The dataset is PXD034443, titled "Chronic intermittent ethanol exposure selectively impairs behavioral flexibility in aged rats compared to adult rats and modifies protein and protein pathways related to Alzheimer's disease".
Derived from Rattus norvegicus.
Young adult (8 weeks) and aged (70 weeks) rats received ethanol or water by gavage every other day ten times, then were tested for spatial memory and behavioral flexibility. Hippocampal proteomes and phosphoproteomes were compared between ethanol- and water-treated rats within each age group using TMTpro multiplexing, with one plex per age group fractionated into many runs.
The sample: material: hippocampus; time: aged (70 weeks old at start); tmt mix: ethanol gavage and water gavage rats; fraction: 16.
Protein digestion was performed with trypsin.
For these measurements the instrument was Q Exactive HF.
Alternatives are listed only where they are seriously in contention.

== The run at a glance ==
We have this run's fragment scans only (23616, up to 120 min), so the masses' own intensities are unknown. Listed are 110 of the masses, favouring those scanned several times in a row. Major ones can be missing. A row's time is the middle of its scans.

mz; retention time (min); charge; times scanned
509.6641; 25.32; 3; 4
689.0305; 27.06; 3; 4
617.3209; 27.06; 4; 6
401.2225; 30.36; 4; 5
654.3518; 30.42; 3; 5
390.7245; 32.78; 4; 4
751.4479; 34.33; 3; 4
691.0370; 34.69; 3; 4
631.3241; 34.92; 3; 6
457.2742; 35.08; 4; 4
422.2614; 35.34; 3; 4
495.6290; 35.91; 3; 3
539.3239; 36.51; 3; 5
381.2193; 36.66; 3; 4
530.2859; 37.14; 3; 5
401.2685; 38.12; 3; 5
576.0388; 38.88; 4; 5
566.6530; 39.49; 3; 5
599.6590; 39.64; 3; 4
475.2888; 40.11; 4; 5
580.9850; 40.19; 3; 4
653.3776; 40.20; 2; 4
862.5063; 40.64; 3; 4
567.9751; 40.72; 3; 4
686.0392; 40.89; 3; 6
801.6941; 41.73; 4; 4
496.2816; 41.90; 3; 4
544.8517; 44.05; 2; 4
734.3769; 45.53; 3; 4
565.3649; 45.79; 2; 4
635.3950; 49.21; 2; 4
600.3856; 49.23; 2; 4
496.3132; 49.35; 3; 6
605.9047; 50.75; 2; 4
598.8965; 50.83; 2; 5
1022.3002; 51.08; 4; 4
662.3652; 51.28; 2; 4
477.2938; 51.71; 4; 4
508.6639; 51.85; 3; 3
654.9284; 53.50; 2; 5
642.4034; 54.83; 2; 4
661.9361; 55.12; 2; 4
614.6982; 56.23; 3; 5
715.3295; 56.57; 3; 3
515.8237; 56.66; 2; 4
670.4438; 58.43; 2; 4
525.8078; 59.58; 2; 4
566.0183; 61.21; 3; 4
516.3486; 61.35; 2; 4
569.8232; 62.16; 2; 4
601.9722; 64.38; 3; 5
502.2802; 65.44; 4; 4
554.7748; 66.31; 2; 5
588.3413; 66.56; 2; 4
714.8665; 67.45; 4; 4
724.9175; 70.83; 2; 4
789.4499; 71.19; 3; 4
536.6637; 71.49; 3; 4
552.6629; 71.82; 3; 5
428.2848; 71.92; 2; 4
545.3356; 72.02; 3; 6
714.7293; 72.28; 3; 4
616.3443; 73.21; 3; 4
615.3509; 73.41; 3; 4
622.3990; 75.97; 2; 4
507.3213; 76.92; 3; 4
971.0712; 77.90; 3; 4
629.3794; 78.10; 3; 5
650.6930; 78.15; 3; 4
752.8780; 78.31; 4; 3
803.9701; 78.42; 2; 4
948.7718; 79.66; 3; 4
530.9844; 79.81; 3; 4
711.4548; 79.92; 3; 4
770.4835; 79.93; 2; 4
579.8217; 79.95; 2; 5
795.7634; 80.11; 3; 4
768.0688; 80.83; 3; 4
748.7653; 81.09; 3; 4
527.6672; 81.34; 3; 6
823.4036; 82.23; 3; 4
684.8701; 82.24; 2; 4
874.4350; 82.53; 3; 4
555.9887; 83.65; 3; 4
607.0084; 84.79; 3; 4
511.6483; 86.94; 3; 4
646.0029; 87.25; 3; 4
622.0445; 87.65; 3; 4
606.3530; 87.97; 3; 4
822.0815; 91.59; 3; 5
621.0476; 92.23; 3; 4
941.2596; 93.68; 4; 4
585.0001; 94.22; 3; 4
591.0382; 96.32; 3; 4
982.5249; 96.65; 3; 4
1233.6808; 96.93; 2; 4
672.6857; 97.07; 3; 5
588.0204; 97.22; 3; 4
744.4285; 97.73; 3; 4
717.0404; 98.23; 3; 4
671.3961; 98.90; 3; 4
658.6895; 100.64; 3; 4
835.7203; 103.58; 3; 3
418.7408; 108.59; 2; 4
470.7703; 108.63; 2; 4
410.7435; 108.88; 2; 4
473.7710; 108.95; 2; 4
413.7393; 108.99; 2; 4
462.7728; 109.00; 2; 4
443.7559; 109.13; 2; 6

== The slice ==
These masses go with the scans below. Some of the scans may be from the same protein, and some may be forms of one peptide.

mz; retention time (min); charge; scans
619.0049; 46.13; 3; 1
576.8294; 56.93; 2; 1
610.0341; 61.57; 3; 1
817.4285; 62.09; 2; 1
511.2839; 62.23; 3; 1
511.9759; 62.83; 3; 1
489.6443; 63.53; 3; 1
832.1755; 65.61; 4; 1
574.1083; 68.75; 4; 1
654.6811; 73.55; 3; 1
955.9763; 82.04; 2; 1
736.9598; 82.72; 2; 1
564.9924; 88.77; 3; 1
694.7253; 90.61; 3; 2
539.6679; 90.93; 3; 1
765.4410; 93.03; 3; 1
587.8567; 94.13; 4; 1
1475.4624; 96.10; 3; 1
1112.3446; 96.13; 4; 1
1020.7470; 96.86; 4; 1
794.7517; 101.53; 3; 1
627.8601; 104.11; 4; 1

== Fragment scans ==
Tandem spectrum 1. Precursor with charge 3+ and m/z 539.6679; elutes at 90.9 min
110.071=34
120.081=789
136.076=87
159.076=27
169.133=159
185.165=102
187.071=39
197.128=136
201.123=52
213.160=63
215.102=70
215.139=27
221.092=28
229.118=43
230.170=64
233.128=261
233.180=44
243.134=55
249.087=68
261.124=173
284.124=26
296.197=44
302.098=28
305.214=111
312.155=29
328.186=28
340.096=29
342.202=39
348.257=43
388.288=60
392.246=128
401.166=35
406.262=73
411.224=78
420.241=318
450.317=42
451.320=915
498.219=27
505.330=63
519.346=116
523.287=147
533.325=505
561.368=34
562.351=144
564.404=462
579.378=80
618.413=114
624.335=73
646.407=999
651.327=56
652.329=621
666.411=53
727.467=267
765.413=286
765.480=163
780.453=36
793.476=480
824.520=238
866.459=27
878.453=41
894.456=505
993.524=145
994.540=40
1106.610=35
Peptide: (+304.21)-DILFPYIK(+304.21)
ID confidence: 0.99
Source protein: Enolase-phosphatase E1 (Enoph1, Q5PPH0)
Peak identities:
646.407 → b3+
451.320 → y1+
120.081 → imm. F
533.325 → b2+
793.476 → b4+
564.404 → y2+
420.241 → b1+
727.467 → y3+
233.128 → int PY-CO
824.520 → y4+
261.124 → int PY
765.480 → a4+
392.246 → a1+
618.413 → a3+
305.214 → tag ion
136.076 → imm. Y
505.330 → a2+

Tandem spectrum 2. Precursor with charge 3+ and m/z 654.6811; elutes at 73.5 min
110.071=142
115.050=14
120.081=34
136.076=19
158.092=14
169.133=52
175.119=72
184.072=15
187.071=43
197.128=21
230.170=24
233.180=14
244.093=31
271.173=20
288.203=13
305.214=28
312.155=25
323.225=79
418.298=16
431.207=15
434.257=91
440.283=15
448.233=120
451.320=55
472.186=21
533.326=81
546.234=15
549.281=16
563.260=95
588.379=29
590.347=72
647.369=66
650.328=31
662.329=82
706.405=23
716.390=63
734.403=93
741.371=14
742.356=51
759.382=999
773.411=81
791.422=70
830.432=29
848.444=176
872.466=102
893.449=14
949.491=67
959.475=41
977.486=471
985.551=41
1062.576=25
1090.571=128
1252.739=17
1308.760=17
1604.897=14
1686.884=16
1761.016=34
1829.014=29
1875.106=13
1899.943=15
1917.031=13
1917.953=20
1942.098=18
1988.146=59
Peptide: (+304.21)-EVGGSGGELIPVDC(+57.02)LR
ID confidence: 0.99
Source protein: Gasdermin domain containing 1 (Predicted), isoform CRA_a (Gsdmd, A6HS22)
Peak identities:
759.382 → y6+
977.486 → b8+
848.444 → b7+
1090.571 → b9+
448.233 → y3+
872.466 → y7+
563.260 → y4+
734.403 → b5+
434.257 → b1+
662.329 → y5+
533.326 → b2+
773.411 → b6-H2O+
590.347 → b3+
175.119 → y1+
791.422 → b6+
949.491 → a8+
647.369 → b4+
716.390 → b5-H2O+
169.133 → int PV-CO
742.356 → y6-NH3+
187.071 → int GE
959.475 → b8-H2O+
985.551 → y8+
244.093 → int GGE
830.432 → b7-H2O+
305.214 → tag ion
1062.576 → a9+
312.155 → int PVD
706.405 → a5+
197.128 → int PV
472.186 → int PVDC(+57.02)
271.173 → y2-NH3+
549.281 → y9-NH3++
431.207 → y3-NH3+
546.234 → y4-NH3+
158.092 → y1-NH3+
115.050 → int GG
741.371 → y6-H2O+
288.203 → y2+

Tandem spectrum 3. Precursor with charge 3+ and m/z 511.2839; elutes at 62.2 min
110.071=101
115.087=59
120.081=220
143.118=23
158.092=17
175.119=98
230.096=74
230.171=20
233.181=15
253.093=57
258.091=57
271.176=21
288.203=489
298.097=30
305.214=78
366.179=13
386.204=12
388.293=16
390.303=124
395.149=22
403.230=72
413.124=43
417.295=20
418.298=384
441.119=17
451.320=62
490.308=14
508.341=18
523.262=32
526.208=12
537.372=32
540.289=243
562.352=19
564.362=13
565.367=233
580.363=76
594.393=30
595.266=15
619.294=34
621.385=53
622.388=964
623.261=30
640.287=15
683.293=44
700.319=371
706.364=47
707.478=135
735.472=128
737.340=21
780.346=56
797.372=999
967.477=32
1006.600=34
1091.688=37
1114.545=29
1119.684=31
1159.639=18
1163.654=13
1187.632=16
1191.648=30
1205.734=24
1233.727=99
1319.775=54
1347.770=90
Peptide: (+304.21)-LFGIPC(+57.02)HDLR
ID confidence: 0.99
Source protein: Sphingosine-1-phosphate phosphatase 1 (Sgpp1, Q99P55)
Peak identities:
797.372 → y6+
622.388 → b3+
288.203 → y2+
418.298 → b1+
700.319 → y5+
540.289 → y4+
565.367 → b2+
120.081 → imm. F
707.478 → a4+
735.472 → b4+
390.303 → a1+
110.071 → imm. H
175.119 → y1+
305.214 → tag ion
230.096 → int PC(+57.02)-CO
403.230 → y3+
258.091 → int PC(+57.02)
253.093 → int HD
780.346 → y6-NH3+
683.293 → y5-NH3+
413.124 → int C(+57.02)HD
967.477 → y8+
537.372 → a2+
523.262 → y4-NH3+
594.393 → a3+
623.261 → int PC(+57.02)HDL
298.097 → int C(+57.02)H
1114.545 → y9+
395.149 → int PC(+57.02)H
271.176 → y2-NH3+
158.092 → y1-NH3+
366.179 → int HDL
386.204 → y3-NH3+
526.208 → int C(+57.02)HDL

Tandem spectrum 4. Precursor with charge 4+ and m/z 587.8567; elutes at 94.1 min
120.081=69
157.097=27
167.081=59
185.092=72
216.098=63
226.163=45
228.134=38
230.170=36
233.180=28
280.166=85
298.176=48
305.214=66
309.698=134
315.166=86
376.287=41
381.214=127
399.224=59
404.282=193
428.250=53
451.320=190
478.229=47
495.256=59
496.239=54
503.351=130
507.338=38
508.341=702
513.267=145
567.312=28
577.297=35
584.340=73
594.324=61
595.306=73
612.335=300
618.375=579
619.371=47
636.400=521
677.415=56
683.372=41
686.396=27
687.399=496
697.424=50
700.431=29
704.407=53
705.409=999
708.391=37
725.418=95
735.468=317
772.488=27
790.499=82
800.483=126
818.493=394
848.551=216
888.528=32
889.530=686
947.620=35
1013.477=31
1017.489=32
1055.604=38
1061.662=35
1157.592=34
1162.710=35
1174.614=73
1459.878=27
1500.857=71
Peptide: (+304.21)-VVDSLAPSITNVLVQGK(+304.21)
ID confidence: 0.99
Source protein: Phosphorylase b kinase regulatory subunit (Phkb, Q5RKH5)
Peak identities:
705.409 → b4+
508.341 → y2+
889.530 → b6+
618.375 → b3+
636.400 → y3+
687.399 → b4-H2O+
818.493 → b5+
735.468 → y4+
612.335 → int PSITNV
848.551 → y5+
404.282 → b1+
451.320 → y1+
513.267 → int PSITN
503.351 → b2+
800.483 → b5-H2O+
315.166 → int TNV
280.166 → int PSI-H2O
790.499 → a5+
185.092 → int PS
1500.857 → b12+
305.214 → tag ion
216.098 → int TN
167.081 → int PS-H2O
399.224 → int PSIT
677.415 → a4+
428.250 → int ITNV
298.176 → int PSI
619.371 → y3-NH3+
226.163 → y1++
376.287 → a1+
228.134 → int VQ
1055.604 → b8-H2O+
1061.662 → y7+
947.620 → y6+
1162.710 → y8+
1459.878 → y11+
157.097 → int PS-CO

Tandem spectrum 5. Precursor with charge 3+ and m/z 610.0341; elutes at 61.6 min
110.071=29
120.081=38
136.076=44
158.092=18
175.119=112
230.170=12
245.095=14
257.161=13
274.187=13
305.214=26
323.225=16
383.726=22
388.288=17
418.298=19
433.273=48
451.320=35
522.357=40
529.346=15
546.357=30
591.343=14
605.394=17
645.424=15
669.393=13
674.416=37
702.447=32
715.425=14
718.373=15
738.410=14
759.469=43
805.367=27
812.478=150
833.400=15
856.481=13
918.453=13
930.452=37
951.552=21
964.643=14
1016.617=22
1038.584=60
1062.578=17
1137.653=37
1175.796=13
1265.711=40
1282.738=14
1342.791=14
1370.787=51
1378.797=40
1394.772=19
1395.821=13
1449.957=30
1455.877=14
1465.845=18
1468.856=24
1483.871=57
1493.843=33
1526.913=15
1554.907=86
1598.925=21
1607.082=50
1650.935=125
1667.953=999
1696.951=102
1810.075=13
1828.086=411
Peptide: (+304.21)-QIQVSRPWALAVR
ID confidence: 0.99
Source protein: Agrin (Agrn, P25304)
Peak identities:
1828.086 → precursor+
812.478 → y7+
175.119 → y1+
1554.907 → b11+
1038.584 → y9-NH3+
1483.871 → b10+
1370.787 → b9+
433.273 → b1+
1265.711 → y11-NH3+
1378.797 → y12-NH3+
674.416 → b3+
1137.653 → y10-NH3+
546.357 → b2+
305.214 → tag ion
1016.617 → b6+
951.552 → y8-NH3+
158.092 → y1-NH3+
1526.913 → a11+
529.346 → y5+
715.425 → y6+
1342.791 → a9+
1282.738 → y11+
1455.877 → a10+
274.187 → y2+
257.161 → y2-NH3+
1395.821 → y12+

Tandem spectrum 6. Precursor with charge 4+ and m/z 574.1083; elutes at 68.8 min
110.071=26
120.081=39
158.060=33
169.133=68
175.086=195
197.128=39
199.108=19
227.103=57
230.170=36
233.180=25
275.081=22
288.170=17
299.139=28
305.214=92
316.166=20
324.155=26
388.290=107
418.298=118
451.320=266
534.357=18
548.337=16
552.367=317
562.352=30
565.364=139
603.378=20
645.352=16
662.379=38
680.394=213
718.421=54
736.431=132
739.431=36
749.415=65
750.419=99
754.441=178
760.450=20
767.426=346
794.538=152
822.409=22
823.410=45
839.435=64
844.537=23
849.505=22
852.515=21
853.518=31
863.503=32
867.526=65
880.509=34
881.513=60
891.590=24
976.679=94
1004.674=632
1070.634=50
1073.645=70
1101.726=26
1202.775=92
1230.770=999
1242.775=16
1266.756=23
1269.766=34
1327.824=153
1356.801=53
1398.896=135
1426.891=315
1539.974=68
Peptide: (+304.21)-GK(+304.21)PLPEPVLW(+15.99)TK(+304.21)
ID confidence: 0.90
Source protein: Cell adhesion molecule 2 (Cadm2, Q1WIM2)
Peak identities:
1230.770 → b6+
1004.674 → b4+
552.367 → y2+
1426.891 → b8+
451.320 → y1+
754.441 → y3+
1327.824 → b7+
794.538 → b2+
1398.896 → a8+
736.431 → y3-H2O+
976.679 → a4+
305.214 → tag ion
1202.775 → a6+
169.133 → int PV-CO
1539.974 → b9+
867.526 → y4+
227.103 → int PE
197.128 → int PV
324.155 → int PEP
1101.726 → b5+
891.590 → b3+
316.166 → int LW(+15.99)
199.108 → int PE-CO
534.357 → y2-H2O+
288.170 → int LW(+15.99)-CO

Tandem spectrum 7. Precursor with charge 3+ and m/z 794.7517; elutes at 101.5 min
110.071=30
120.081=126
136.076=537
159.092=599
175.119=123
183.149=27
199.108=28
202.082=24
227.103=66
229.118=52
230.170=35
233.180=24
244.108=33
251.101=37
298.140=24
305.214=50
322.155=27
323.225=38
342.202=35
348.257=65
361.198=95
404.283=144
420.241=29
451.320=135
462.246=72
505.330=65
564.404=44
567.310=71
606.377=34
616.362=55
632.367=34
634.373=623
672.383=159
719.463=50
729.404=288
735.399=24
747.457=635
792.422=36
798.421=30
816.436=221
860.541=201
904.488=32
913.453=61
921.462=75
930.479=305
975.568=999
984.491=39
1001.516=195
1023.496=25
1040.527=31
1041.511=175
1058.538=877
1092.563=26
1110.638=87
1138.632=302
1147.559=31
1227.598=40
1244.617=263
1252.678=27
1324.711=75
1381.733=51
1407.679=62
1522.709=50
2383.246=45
Peptide: (+304.21)-VTEILDYWGANSGPLTWR
ID confidence: 0.99
Source protein: Conserved oligomeric Golgi complex subunit 4 (Cog4, A6IZ72)
Peak identities:
975.568 → b6+
1058.538 → y10+
747.457 → b4+
634.373 → b3+
159.092 → imm. W
136.076 → imm. Y
930.479 → y8+
1138.632 → b7+
729.404 → y6+
1244.617 → y11+
816.436 → y7+
860.541 → b5+
1001.516 → y9+
1041.511 → y10-NH3+
672.383 → y5+
404.283 → b1+
175.119 → y1+
361.198 → y2+
1110.638 → a7+
1324.711 → b8+
462.246 → y3+
505.330 → b2+
1407.679 → y12+
913.453 → y8-NH3+
616.362 → b3-H2O+
229.118 → int LD
1381.733 → b9+
719.463 → a4+
1522.709 → y13+
305.214 → tag ion
1227.598 → y11-NH3+
984.491 → y9-NH3+
342.202 → int ILD
606.377 → a3+
244.108 → int WG
1040.527 → y10-H2O+
798.421 → y7-H2O+
202.082 → int NS

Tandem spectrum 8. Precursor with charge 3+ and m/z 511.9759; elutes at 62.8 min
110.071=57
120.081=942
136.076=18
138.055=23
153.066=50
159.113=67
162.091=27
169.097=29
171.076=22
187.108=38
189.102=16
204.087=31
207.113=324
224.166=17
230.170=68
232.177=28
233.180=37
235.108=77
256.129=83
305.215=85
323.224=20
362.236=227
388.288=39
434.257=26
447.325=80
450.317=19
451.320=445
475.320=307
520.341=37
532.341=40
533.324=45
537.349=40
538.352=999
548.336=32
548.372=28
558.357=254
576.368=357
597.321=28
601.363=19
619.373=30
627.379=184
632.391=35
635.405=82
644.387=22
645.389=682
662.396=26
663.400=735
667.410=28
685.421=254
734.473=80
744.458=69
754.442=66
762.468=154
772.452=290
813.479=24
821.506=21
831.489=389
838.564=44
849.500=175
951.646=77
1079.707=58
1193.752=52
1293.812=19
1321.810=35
Peptide: (+304.21)-GITSVSFSK(+304.21)
ID confidence: 0.99
Source protein: Guanine nucleotide-binding protein G(I)/G(S)/G(T) subunit beta-1 (Gnb1, P54311)
Peak identities:
538.352 → y2+
120.081 → imm. F
663.400 → b4+
645.389 → b4-H2O+
451.320 → y1+
831.489 → b6-H2O+
576.368 → b3+
207.113 → int SF-CO
475.320 → b2+
772.452 → y4+
685.421 → y3+
558.357 → b3-H2O+
362.236 → b1+
849.500 → b6+
762.468 → b5+
305.215 → tag ion
635.405 → a4+
447.325 → a2+
734.473 → a5+
235.108 → int SF
744.458 → b5-H2O+
159.113 → int SV-CO
754.442 → y4-H2O+
187.108 → int SV
520.341 → y2-H2O+
169.097 → int SV-H2O
548.372 → a3+
667.410 → y3-H2O+
821.506 → a6+

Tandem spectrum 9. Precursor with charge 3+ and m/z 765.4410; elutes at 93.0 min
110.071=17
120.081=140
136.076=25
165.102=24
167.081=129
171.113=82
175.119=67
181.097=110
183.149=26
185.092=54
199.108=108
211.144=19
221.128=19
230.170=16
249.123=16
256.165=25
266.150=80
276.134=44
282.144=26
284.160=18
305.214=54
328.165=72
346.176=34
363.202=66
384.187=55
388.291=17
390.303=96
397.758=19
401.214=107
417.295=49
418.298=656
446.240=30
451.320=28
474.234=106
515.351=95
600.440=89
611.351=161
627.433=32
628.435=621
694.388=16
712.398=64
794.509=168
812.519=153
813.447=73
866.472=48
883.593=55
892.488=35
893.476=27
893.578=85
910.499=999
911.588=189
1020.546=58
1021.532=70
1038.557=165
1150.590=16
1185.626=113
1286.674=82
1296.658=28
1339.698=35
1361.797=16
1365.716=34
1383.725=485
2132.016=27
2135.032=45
Peptide: (+304.21)-IPIPSVPTFQPTTPIPER
ID confidence: 0.99
Source protein: Similar to RIKEN cDNA G630009D10 gene (Predicted) (Vash1, A6JE62)
Peak identities:
910.499 → y8+
418.298 → b1+
628.435 → b3+
1383.725 → y12+
911.588 → b6+
794.509 → b5-H2O+
1038.557 → y9+
611.351 → y5+
812.519 → b5+
120.081 → imm. F
167.081 → int PS-H2O
1185.626 → y10+
181.097 → int PT-H2O
199.108 → int PT
401.214 → y3+
474.234 → int PTFQ
390.303 → a1+
515.351 → b2+
600.440 → a3+
893.578 → b6-H2O+
171.113 → int PT-CO
1286.674 → y11+
266.150 → int PSV-H2O
813.447 → y7+
328.165 → int PTF-H2O
1021.532 → y9-NH3+
175.119 → y1+
712.398 → y6+
1020.546 → y9-H2O+
883.593 → a6+
384.187 → y3-NH3+
185.092 → int PS
305.214 → tag ion
276.134 → int FQ
892.488 → y8-H2O+
1365.716 → y12-H2O+
346.176 → int PTF
893.476 → y8-NH3+
183.149 → int PI-CO
211.144 → int PI
221.128 → int TF-CO
284.160 → int PSV
694.388 → y6-H2O+
249.123 → int TF

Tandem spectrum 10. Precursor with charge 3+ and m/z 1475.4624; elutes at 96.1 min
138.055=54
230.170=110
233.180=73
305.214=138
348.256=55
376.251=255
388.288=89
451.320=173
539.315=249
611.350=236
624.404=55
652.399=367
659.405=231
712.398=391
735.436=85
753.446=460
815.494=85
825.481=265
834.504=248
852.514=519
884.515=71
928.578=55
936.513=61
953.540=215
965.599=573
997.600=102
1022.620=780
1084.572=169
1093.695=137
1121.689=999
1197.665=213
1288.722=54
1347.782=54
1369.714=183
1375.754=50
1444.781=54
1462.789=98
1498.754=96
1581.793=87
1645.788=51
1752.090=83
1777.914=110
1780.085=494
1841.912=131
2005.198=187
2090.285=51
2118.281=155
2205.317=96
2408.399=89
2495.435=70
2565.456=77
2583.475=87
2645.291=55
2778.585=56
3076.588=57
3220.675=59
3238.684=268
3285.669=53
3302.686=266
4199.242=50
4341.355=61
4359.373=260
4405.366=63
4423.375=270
Peptide: (+304.21)-AYLTVLGVPEK(+304.21)PQISGFSSPVM(+15.99)EGDLMQLTC(+57.02)K(+304.21)
ID confidence: 0.99
Source protein: Cell adhesion molecule 2 (Cadm2, Q1WIM2)
Peak identities:
1121.689 → b8+
1022.620 → b7+
965.599 → b6+
852.514 → b5+
1780.085 → b11+
753.446 → b4+
712.398 → y3+
652.399 → b3+
825.481 → y4+
376.251 → b1+
539.315 → b2+
834.504 → b5-H2O+
611.350 → y2+
659.405 → int PEK(+304.21)
953.540 → y5+
1197.665 → y7+
2005.198 → b13+
1369.714 → y9+
451.320 → y1+
1084.572 → y6+
2118.281 → b14+
305.214 → tag ion
1093.695 → a8+
1841.912 → y13+
1777.914 → y13-CH4SO+
997.600 → int PEK(+304.21)PQI
1498.754 → y10+
2205.317 → b15+
1581.793 → y11-CH4SO+
2583.475 → b19+
735.436 → b4-H2O+
1752.090 → a11+
2565.456 → b19-H2O+
884.515 → int PEK(+304.21)PQ
936.513 → y5-NH3+
624.404 → a3+
348.256 → a1+
2645.291 → y21+
1347.782 → b10+
3285.669 → y24-H2O+
2090.285 → a14+
1645.788 → y11+

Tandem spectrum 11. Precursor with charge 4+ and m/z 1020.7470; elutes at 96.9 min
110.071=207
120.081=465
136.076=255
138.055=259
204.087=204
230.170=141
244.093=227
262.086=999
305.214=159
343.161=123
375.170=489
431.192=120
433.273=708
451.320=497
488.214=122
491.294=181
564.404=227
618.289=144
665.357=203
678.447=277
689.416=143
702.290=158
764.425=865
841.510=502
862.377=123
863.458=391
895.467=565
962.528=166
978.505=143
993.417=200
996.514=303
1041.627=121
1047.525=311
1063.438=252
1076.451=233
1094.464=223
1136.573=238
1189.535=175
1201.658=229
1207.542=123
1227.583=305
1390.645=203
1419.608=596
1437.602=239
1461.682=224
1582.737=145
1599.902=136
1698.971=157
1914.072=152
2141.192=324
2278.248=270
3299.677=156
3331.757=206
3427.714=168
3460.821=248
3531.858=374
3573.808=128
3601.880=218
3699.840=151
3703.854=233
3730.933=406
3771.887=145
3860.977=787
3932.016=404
Peptide: (+304.21)-SSWVMTC(+57.02)AYAPSGNYVAC(+57.02)GGLDNIC(+57.02)SIYNLK(+304.21)
ID confidence: 0.90
Source protein: Guanine nucleotide-binding protein G(I)/G(S)/G(T) subunit beta-1 (Gnb1, P54311) (or a close relative)
Peak identities:
764.425 → b4+
895.467 → b5+
841.510 → y4+
451.320 → y1+
1227.583 → b8+
996.514 → b6+
678.447 → y3+
136.076 → imm. Y
1201.658 → y7+
564.404 → y2+
1461.682 → b10+
1390.645 → b9+
665.357 → b3+
305.214 → tag ion
618.289 → int PSGNYV
978.505 → b6-H2O+
343.161 → int LDN
1041.627 → y6+

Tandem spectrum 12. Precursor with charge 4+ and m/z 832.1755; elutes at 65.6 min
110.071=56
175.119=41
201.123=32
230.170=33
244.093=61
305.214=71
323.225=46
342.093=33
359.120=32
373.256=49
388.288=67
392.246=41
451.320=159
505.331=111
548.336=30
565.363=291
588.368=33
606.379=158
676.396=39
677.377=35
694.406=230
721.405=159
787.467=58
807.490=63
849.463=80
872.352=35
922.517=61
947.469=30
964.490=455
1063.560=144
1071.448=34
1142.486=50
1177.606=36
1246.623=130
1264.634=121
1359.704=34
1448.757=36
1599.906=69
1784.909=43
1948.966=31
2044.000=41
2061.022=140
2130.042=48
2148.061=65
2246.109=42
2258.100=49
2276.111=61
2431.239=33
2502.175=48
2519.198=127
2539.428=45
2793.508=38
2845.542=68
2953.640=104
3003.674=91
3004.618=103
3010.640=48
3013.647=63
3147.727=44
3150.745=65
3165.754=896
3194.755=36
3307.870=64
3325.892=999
Peptide: (+304.21)-SLTDQDVNSLAAQHFESQQDLENK(+304.21)
ID confidence: 0.99
Source protein: FERRY endosomal RAB5 effector complex subunit 3 (Ferry3, D4A770)
Peak identities:
964.490 → b6+
565.363 → y2+
694.406 → y3+
451.320 → y1+
721.405 → b4+
606.379 → b3+
1063.560 → b7+
2061.022 → b16+
1246.623 → b9-H2O+
2519.198 → b20+
1264.634 → b9+
505.331 → b2+
849.463 → b5+
305.214 → tag ion
2148.061 → b17+
807.490 → y4+
244.093 → int DQ
2276.111 → b18+
922.517 → y5+
110.071 → imm. H
2258.100 → b18-H2O+
2502.175 → b20-NH3+
2130.042 → b17-H2O+
1784.909 → b14+
2246.109 → y17-NH3+
392.246 → b1+
2044.000 → b16-NH3+
676.396 → y3-H2O+
1448.757 → b11+
1177.606 → b8+
677.377 → y3-NH3+
1359.704 → b10-H2O+
588.368 → b3-H2O+
359.120 → int DQD
201.123 → int SL
1948.966 → y14+
947.469 → b6-NH3+
548.336 → y2-NH3+

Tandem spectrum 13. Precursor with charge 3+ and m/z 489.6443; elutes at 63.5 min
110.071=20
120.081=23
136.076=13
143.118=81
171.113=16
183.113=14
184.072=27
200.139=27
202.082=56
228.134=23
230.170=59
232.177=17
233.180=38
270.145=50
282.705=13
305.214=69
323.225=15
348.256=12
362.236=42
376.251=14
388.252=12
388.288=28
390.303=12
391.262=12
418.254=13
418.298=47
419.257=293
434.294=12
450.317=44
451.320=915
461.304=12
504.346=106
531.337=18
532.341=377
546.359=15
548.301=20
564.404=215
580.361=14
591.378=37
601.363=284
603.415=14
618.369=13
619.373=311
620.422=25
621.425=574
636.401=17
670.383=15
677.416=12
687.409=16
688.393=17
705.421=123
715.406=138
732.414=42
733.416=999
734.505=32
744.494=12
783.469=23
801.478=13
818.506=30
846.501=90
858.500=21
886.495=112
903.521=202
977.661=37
Peptide: (+304.21)-GGLSNLGIK(+304.21)
ID confidence: 0.99
Source protein: Trafficking protein particle complex subunit 6B (Trappc6b, D3ZES2)
Peak identities:
733.416 → b5+
451.320 → y1+
621.425 → y3+
532.341 → b3+
619.373 → b4+
419.257 → b2+
601.363 → b4-H2O+
564.404 → y2+
903.521 → b7+
715.406 → b5-H2O+
705.421 → a5+
886.495 → b7-NH3+
504.346 → a3+
846.501 → b6+
143.118 → int GL-CO
305.214 → tag ion
202.082 → int SN
362.236 → b1+
591.378 → a4+
734.505 → y4+
818.506 → a6+
200.139 → int NL-CO
184.072 → int SN-H2O
228.134 → int NL
171.113 → int GL
603.415 → y3-H2O+
282.705 → y2++
434.294 → y1-NH3+
391.262 → a2+

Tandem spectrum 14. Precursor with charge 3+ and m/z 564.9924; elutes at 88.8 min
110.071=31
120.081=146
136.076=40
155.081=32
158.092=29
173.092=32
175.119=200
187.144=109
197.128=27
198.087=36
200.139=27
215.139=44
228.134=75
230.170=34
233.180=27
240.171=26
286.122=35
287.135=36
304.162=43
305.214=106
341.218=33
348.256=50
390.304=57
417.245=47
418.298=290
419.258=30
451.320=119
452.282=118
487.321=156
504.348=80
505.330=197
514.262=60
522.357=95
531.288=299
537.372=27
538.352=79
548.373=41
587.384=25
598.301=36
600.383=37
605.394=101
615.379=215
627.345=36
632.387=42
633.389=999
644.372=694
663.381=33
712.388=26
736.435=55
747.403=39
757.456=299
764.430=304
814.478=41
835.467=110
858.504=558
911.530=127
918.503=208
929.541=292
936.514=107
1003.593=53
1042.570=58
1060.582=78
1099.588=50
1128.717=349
Peptide: (+304.21)-LSQMATILNLER
ID confidence: 0.99
Source protein: Conserved oligomeric Golgi complex subunit 4 (Cog4, A6IZ72)
Peak identities:
633.389 → b3+
644.372 → y5+
858.504 → y7+
764.430 → b4+
757.456 → y6+
531.288 → y4+
929.541 → y8+
418.298 → b1+
615.379 → b3-H2O+
918.503 → b6-H2O+
175.119 → y1+
505.330 → b2+
487.321 → b2-H2O+
911.530 → y8-H2O+
835.467 → b5+
187.144 → int TI-CO
936.514 → b6+
305.214 → tag ion
605.394 → a3+
1060.582 → y9+
228.134 → int LN
514.262 → y4-NH3+
1042.570 → y9-H2O+
390.304 → a1+
736.435 → a4+
417.245 → y3+
215.139 → int TI
304.162 → y2+
747.403 → b4-NH3+
287.135 → y2-NH3+
627.345 → y5-NH3+
341.218 → int ILN
155.081 → int AT-H2O
173.092 → int AT
158.092 → y1-NH3+
197.128 → int TI-H2O
200.139 → int LN-CO

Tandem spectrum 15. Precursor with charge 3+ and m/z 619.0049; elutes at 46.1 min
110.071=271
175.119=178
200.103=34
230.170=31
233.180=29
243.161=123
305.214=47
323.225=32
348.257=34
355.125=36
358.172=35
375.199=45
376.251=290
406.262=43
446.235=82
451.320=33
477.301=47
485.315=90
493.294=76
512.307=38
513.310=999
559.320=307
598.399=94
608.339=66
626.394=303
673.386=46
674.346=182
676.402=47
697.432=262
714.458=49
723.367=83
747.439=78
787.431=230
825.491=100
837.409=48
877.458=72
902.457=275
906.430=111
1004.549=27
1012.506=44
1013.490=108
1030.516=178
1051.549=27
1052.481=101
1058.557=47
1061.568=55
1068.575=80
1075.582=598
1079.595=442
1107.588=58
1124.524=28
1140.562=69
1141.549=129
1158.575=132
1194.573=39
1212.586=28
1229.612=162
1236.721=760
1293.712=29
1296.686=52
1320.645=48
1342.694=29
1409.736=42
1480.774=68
Peptide: (+304.21)-AHLAQQDLDLAAER
ID confidence: 0.99
Source protein: Transmembrane protein 266 (Tmem266, D3ZYW8)
Peak identities:
513.310 → b2+
559.320 → y5+
626.394 → b3+
376.251 → b1+
902.457 → y8+
110.071 → imm. H
697.432 → b4+
787.431 → y7+
674.346 → y6+
175.119 → y1+
1030.516 → y9+
1229.612 → y11+
1158.575 → y10+
1141.549 → y10-NH3+
1013.490 → y9-NH3+
825.491 → b5+
598.399 → a3+
485.315 → a2+
446.235 → y4+
1068.575 → b7+
1140.562 → y10-H2O+
1296.686 → b9+
305.214 → tag ion
375.199 → y3+
1012.506 → y9-H2O+
358.172 → y3-NH3+
200.103 → int AQ
348.257 → a1+
1342.694 → y12+
1212.586 → y11-NH3+
1051.549 → b7-NH3+

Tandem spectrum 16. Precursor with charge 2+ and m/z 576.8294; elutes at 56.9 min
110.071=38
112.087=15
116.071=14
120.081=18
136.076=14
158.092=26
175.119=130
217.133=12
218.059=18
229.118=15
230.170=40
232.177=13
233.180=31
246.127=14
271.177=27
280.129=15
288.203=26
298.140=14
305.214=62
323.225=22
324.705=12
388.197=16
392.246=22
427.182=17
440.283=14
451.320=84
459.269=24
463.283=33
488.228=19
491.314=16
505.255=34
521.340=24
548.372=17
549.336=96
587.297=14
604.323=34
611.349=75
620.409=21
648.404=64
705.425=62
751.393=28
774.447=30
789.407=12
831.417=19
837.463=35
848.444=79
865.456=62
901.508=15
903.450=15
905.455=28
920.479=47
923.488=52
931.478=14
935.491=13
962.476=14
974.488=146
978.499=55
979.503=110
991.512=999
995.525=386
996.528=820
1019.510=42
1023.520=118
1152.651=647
Peptide: (+304.21)-PFVGC(+57.02)LR
ID confidence: 0.90
Peak identities:
1152.651 → precursor+
175.119 → y1+
549.336 → b2+
648.404 → b3+
705.425 → b4+
305.214 → tag ion
865.456 → b5+
837.463 → a5+
505.255 → y4+
604.323 → y5+
751.393 → y6+
271.177 → y2-NH3+
158.092 → y1-NH3+
288.203 → y2+
521.340 → a2+
620.409 → a3+
488.228 → y4-NH3+
120.081 → imm. F
112.087 → imm. R-NH3
587.297 → y5-NH3+

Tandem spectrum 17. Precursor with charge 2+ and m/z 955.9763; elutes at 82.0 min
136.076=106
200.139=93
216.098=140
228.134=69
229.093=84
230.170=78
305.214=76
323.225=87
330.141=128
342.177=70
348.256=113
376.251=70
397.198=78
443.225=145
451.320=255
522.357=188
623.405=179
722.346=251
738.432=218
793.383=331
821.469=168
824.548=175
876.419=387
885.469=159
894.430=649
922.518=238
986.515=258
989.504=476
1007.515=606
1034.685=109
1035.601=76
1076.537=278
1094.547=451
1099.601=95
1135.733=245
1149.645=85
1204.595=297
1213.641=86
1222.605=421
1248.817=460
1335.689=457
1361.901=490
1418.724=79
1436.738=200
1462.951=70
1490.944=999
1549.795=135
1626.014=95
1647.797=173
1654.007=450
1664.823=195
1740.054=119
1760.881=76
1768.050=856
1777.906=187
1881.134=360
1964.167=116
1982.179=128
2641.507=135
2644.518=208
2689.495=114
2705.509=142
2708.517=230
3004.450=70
Peptide: (+304.21)-AC(+57.02)ADATLSQITNNID
ID confidence: 0.99
Source protein: Guanine nucleotide-binding protein G(I)/G(S)/G(T) subunit beta-1 (Gnb1, P54311)
Peak identities:
894.430 → b6+
1007.515 → b7+
989.504 → b7-H2O+
1335.689 → b10+
1094.547 → b8+
1222.605 → b9+
876.419 → b6-H2O+
793.383 → b5+
1204.595 → b9-H2O+
1076.537 → b8-H2O+
722.346 → b4+
1436.738 → b11+
1664.823 → b13+
1777.906 → b14+
1647.797 → b13-NH3+
443.225 → int ITNN
330.141 → int TNN
348.256 → a1+
1418.724 → b11-H2O+
1760.881 → b14-NH3+
305.214 → tag ion
342.177 → int NNI
376.251 → b1+

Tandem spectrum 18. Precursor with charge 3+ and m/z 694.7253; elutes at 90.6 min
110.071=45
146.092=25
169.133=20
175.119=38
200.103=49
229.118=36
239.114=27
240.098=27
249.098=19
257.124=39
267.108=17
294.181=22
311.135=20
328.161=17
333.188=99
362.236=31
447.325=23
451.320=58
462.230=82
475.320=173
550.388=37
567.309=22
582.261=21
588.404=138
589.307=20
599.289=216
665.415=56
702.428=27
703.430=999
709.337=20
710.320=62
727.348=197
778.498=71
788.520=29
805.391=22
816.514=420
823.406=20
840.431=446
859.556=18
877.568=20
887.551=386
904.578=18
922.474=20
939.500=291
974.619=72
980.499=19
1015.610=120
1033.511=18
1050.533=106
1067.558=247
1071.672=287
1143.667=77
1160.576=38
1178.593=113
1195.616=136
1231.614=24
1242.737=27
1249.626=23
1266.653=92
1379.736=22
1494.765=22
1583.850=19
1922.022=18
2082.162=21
Peptide: (+304.21)-GLLDLAQQVLQHEGTR
ID confidence: 0.99
Source protein: Mitochondrial thiamine pyrophosphate carrier (Slc25a19, Q6AYL0)
Peak identities:
703.430 → b4+
840.431 → y7+
816.514 → b5+
887.551 → b6+
939.500 → y8+
1067.558 → y9+
599.289 → y5+
727.348 → y6+
475.320 → b2+
588.404 → b3+
1195.616 → y10+
1015.610 → b7+
1178.593 → y10-NH3+
1050.533 → y9-NH3+
333.188 → y3+
1266.653 → y11+
462.230 → y4+
1143.667 → b8+
710.320 → y6-NH3+
200.103 → int AQ
110.071 → imm. H
257.124 → int QQ
175.119 → y1+
229.118 → int LD
362.236 → b1+
788.520 → a5+
1242.737 → b9+
239.114 → int HE-CO
447.325 → a2+
1249.626 → y11-NH3+
1494.765 → y13+
1379.736 → y12+
582.261 → y5-NH3+
2082.162 → precursor+
709.337 → y6-H2O+
589.307 → y10-H2O++
922.474 → y8-NH3+
823.406 → y7-NH3+
249.098 → int HE-H2O
859.556 → a6+
267.108 → int HE
328.161 → int AQQ

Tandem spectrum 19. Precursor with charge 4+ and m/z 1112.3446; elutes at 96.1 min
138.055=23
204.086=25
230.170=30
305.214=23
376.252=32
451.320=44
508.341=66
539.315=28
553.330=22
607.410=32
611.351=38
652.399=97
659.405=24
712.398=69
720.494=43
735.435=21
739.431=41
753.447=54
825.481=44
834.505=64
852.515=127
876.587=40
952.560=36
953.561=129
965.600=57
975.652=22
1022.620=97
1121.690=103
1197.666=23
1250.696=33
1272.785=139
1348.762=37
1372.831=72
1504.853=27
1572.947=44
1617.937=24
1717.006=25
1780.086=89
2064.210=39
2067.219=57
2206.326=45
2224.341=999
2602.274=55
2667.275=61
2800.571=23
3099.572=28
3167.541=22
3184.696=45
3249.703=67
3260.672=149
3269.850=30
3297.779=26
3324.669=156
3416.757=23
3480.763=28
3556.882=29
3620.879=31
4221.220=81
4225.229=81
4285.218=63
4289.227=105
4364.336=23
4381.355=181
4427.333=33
Peptide: (+304.21)-AYLTVLGVPEK(+304.21)PQISGFSSP(+15.99)VMEGDLMQLTC(+57.02)K(+304.21) with a sodium ion in place of a proton (+21.982 Da) (unlocalised)
ID confidence: 0.15
Other candidates: (+304.21)-AYLTVLGVPEK(+304.21)P(+15.99)QISGFSSPVMEGDLMQLTC(+57.02)K(+304.21), carrying a sodium ion in place of a proton (+21.982 Da) at an undetermined site 0.15; (+304.21)-AYLTVLGVPEK(+304.21)PQISGFSSPVM(+15.99)EGDLMQLTC(+57.02)K(+304.21) and a sodium ion in place of a proton (+21.982 Da), position not fixed by the fragments 0.15
Source protein: Cell adhesion molecule 2 (Cadm2, Q1WIM2), if the peptide is right
Peak identities under the best match:
852.515 → b5+
1121.690 → b8+
652.399 → b3+
1022.620 → b7+
1780.086 → b11+
712.398 → y3+
3249.703 → b25+
834.505 → b5-H2O+
2667.275 → y21+
965.600 → b6+
753.447 → b4+
825.481 → y4+
451.320 → y1+
611.351 → y2+
1348.762 → b20++
376.252 → b1+
539.315 → b2+
3099.572 → y22+
659.405 → int PEK(+304.21)
1197.666 → y7+
305.214 → tag ion
735.435 → b4-H2O+

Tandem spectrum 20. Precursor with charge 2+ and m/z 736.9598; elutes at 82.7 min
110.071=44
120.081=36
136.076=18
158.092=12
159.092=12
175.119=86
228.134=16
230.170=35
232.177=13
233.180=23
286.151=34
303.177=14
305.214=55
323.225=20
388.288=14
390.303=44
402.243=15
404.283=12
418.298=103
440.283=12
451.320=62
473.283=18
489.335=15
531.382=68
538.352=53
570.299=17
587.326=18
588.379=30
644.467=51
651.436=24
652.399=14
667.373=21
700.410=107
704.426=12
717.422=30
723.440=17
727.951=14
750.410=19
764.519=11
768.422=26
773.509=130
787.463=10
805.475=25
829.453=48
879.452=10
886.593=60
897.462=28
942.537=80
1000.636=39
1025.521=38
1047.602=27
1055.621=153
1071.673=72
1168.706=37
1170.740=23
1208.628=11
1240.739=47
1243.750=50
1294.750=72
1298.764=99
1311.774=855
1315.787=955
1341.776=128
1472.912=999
Peptide: (+304.21)-LLLELNAVQR
ID confidence: 0.99
Source protein: Paxillin (Pxn, Q66H76)
Peak identities:
1472.912 → precursor+
1055.621 → y9+
773.509 → b4+
700.410 → y6+
418.298 → b1+
175.119 → y1+
942.537 → y8+
1071.673 → b7+
531.382 → b2+
886.593 → b5+
305.214 → tag ion
644.467 → b3+
829.453 → y7+
390.303 → a1+
1000.636 → b6+
286.151 → y2-NH3+
1170.740 → b8+
587.326 → y5+
473.283 → y4+
570.299 → y5-NH3+
402.243 → y3+
303.177 → y2+
727.951 → precursor-H2O++
158.092 → y1-NH3+

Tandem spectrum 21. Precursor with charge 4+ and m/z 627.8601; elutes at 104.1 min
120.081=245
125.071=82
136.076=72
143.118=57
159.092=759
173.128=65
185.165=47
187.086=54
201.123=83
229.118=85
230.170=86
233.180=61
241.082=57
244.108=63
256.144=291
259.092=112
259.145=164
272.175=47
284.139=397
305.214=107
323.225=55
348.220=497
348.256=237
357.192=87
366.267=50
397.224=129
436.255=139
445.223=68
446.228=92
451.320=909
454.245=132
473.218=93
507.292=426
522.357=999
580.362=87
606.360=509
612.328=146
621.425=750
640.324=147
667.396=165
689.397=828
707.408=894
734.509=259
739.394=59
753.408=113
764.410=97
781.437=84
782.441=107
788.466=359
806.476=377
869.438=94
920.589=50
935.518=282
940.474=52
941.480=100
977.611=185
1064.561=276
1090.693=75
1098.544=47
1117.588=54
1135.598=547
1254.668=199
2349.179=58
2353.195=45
Peptide: (+304.21)-MAVTVEEAPWLGWIVAK(+304.21)
ID confidence: 0.99
Source protein: Lysophosphatidylglycerol acyltransferase 1 (Lpgat1, F1LTX8)
Peak identities:
522.357 → y2+
451.320 → y1+
707.408 → b4+
689.397 → b4-H2O+
159.092 → imm. W
621.425 → y3+
1135.598 → b8+
606.360 → b3+
507.292 → b2+
284.139 → int PW
806.476 → b5+
788.466 → b5-H2O+
256.144 → int PW-CO
935.518 → b6+
1064.561 → b7+
734.509 → y4+
977.611 → y6+
640.324 → int PWLGW
436.255 → b1+
454.245 → int PWLG
397.224 → int PWL
753.408 → int PWLGWI
259.092 → int EE
305.214 → tag ion
357.192 → int WLG
229.118 → int VE
201.123 → int VT
1090.693 → y7+
173.128 → int VT-CO
244.108 → int GW
241.082 → int EE-H2O
1117.588 → b8-H2O+
920.589 → y5+

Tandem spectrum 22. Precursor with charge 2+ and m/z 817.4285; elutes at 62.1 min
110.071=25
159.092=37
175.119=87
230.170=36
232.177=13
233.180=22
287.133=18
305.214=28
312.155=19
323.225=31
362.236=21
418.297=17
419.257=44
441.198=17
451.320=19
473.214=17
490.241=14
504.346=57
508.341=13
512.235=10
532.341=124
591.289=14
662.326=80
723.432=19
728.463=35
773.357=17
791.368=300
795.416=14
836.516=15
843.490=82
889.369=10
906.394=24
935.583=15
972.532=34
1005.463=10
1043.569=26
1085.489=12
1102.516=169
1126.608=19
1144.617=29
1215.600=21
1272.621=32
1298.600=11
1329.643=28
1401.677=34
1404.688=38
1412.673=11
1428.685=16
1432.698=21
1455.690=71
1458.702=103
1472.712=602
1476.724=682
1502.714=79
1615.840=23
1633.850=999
Peptide: (+304.21)-GGLPVDEATWER
ID confidence: 0.99
Source protein: Similar to RIKEN cDNA G630009D10 gene (Predicted) (Vash1, A6JE62)
Peak identities:
1633.850 → precursor+
791.368 → y6+
1102.516 → y9+
532.341 → b3+
175.119 → y1+
843.490 → b6+
662.326 → y5+
504.346 → a3+
419.257 → b2+
159.092 → imm. W
728.463 → b5+
972.532 → b7+
1272.621 → y11+
1144.617 → b9+
305.214 → tag ion
1043.569 → b8+
906.394 → y7+
362.236 → b1+
1215.600 → y10+
312.155 → int PVD
1126.608 → b9-H2O+
287.133 → y2-NH3+
441.198 → int PVDE
773.357 → y6-H2O+
473.214 → y3-NH3+
591.289 → y4+
490.241 → y3+
1085.489 → y9-NH3+
1005.463 → y8+
889.369 → y7-NH3+
512.235 → int PVDEA

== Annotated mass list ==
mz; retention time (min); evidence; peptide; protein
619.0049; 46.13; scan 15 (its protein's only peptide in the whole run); (+304.21)-AHLAQQDLDLAAER; Tmem266 (rests on one peptide)
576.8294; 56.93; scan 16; (+304.21)-PFVGC(+57.02)LR; -
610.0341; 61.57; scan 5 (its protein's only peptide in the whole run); (+304.21)-QIQVSRPWALAVR; Agrn (rests on one peptide)
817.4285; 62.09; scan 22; (+304.21)-GGLPVDEATWER; Vash1
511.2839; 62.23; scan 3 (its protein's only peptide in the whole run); (+304.21)-LFGIPC(+57.02)HDLR; Sgpp1 (rests on one peptide)
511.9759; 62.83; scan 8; (+304.21)-GITSVSFSK(+304.21); Gnb1
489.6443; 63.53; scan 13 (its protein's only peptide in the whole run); (+304.21)-GGLSNLGIK(+304.21); Trappc6b (rests on one peptide)
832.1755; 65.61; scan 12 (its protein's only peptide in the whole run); (+304.21)-SLTDQDVNSLAAQHFESQQDLENK(+304.21); Ferry3 (rests on one peptide)
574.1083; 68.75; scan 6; (+304.21)-GK(+304.21)PLPEPVLW(+15.99)TK(+304.21); Cadm2
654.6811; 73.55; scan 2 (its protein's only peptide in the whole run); (+304.21)-EVGGSGGELIPVDC(+57.02)LR; Gsdmd (rests on one peptide)
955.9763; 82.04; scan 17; (+304.21)-AC(+57.02)ADATLSQITNNID; Gnb1
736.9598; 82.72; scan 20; (+304.21)-LLLELNAVQR; Pxn
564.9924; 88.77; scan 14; (+304.21)-LSQMATILNLER; Cog4
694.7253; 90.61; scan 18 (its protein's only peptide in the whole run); (+304.21)-GLLDLAQQVLQHEGTR; Slc25a19 (rests on one peptide)
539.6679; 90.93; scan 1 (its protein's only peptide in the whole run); (+304.21)-DILFPYIK(+304.21); Enoph1 (rests on one peptide)
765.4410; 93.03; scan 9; (+304.21)-IPIPSVPTFQPTTPIPER; Vash1
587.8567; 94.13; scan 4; (+304.21)-VVDSLAPSITNVLVQGK(+304.21); Phkb
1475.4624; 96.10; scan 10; (+304.21)-AYLTVLGVPEK(+304.21)PQISGFSSPVM(+15.99)EGDLMQLTC(+57.02)K(+304.21); Cadm2
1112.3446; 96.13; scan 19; (+304.21)-AYLTVLGVPEK(+304.21)PQISGFSSP(+15.99)VMEGDLMQLTC(+57.02)K(+304.21) with a sodium ion in place of a proton (+21.982 Da) (unlocalised) (only a guess); Cadm2, if the peptide is right
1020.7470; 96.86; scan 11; (+304.21)-SSWVMTC(+57.02)AYAPSGNYVAC(+57.02)GGLDNIC(+57.02)SIYNLK(+304.21); Gnb1 (or a close relative)
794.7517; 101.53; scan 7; (+304.21)-VTEILDYWGANSGPLTWR; Cog4
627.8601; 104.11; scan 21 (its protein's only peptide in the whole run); (+304.21)-MAVTVEEAPWLGWIVAK(+304.21); Lpgat1 (rests on one peptide)

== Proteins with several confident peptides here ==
- Scans 6 and 10: 2 peptides of Cell adhesion molecule 2 (Cadm2, Q1WIM2). These scans cover residues 116-147 and 252-263 of its 435 residues. Scan 19 may belong here too.
- Scans 7 and 14: 2 peptides of Conserved oligomeric Golgi complex subunit 4 (Cog4, A6IZ72). These scans cover residues 730-759 of its 785 residues.
- Scans 8, 11 and 17: 3 peptides of Guanine nucleotide-binding protein G(I)/G(S)/G(T) subunit beta-1 (Gnb1, P54311). These scans cover residues 24-38, 97-127 and 272-280 of its 340 residues. 1 of the peptides could also come from a close relative.
- Scans 9 and 22: 2 peptides of Similar to RIKEN cDNA G630009D10 gene (Predicted) (Vash1, A6JE62). These scans cover residues 80-91 and 119-136 of its 381 residues.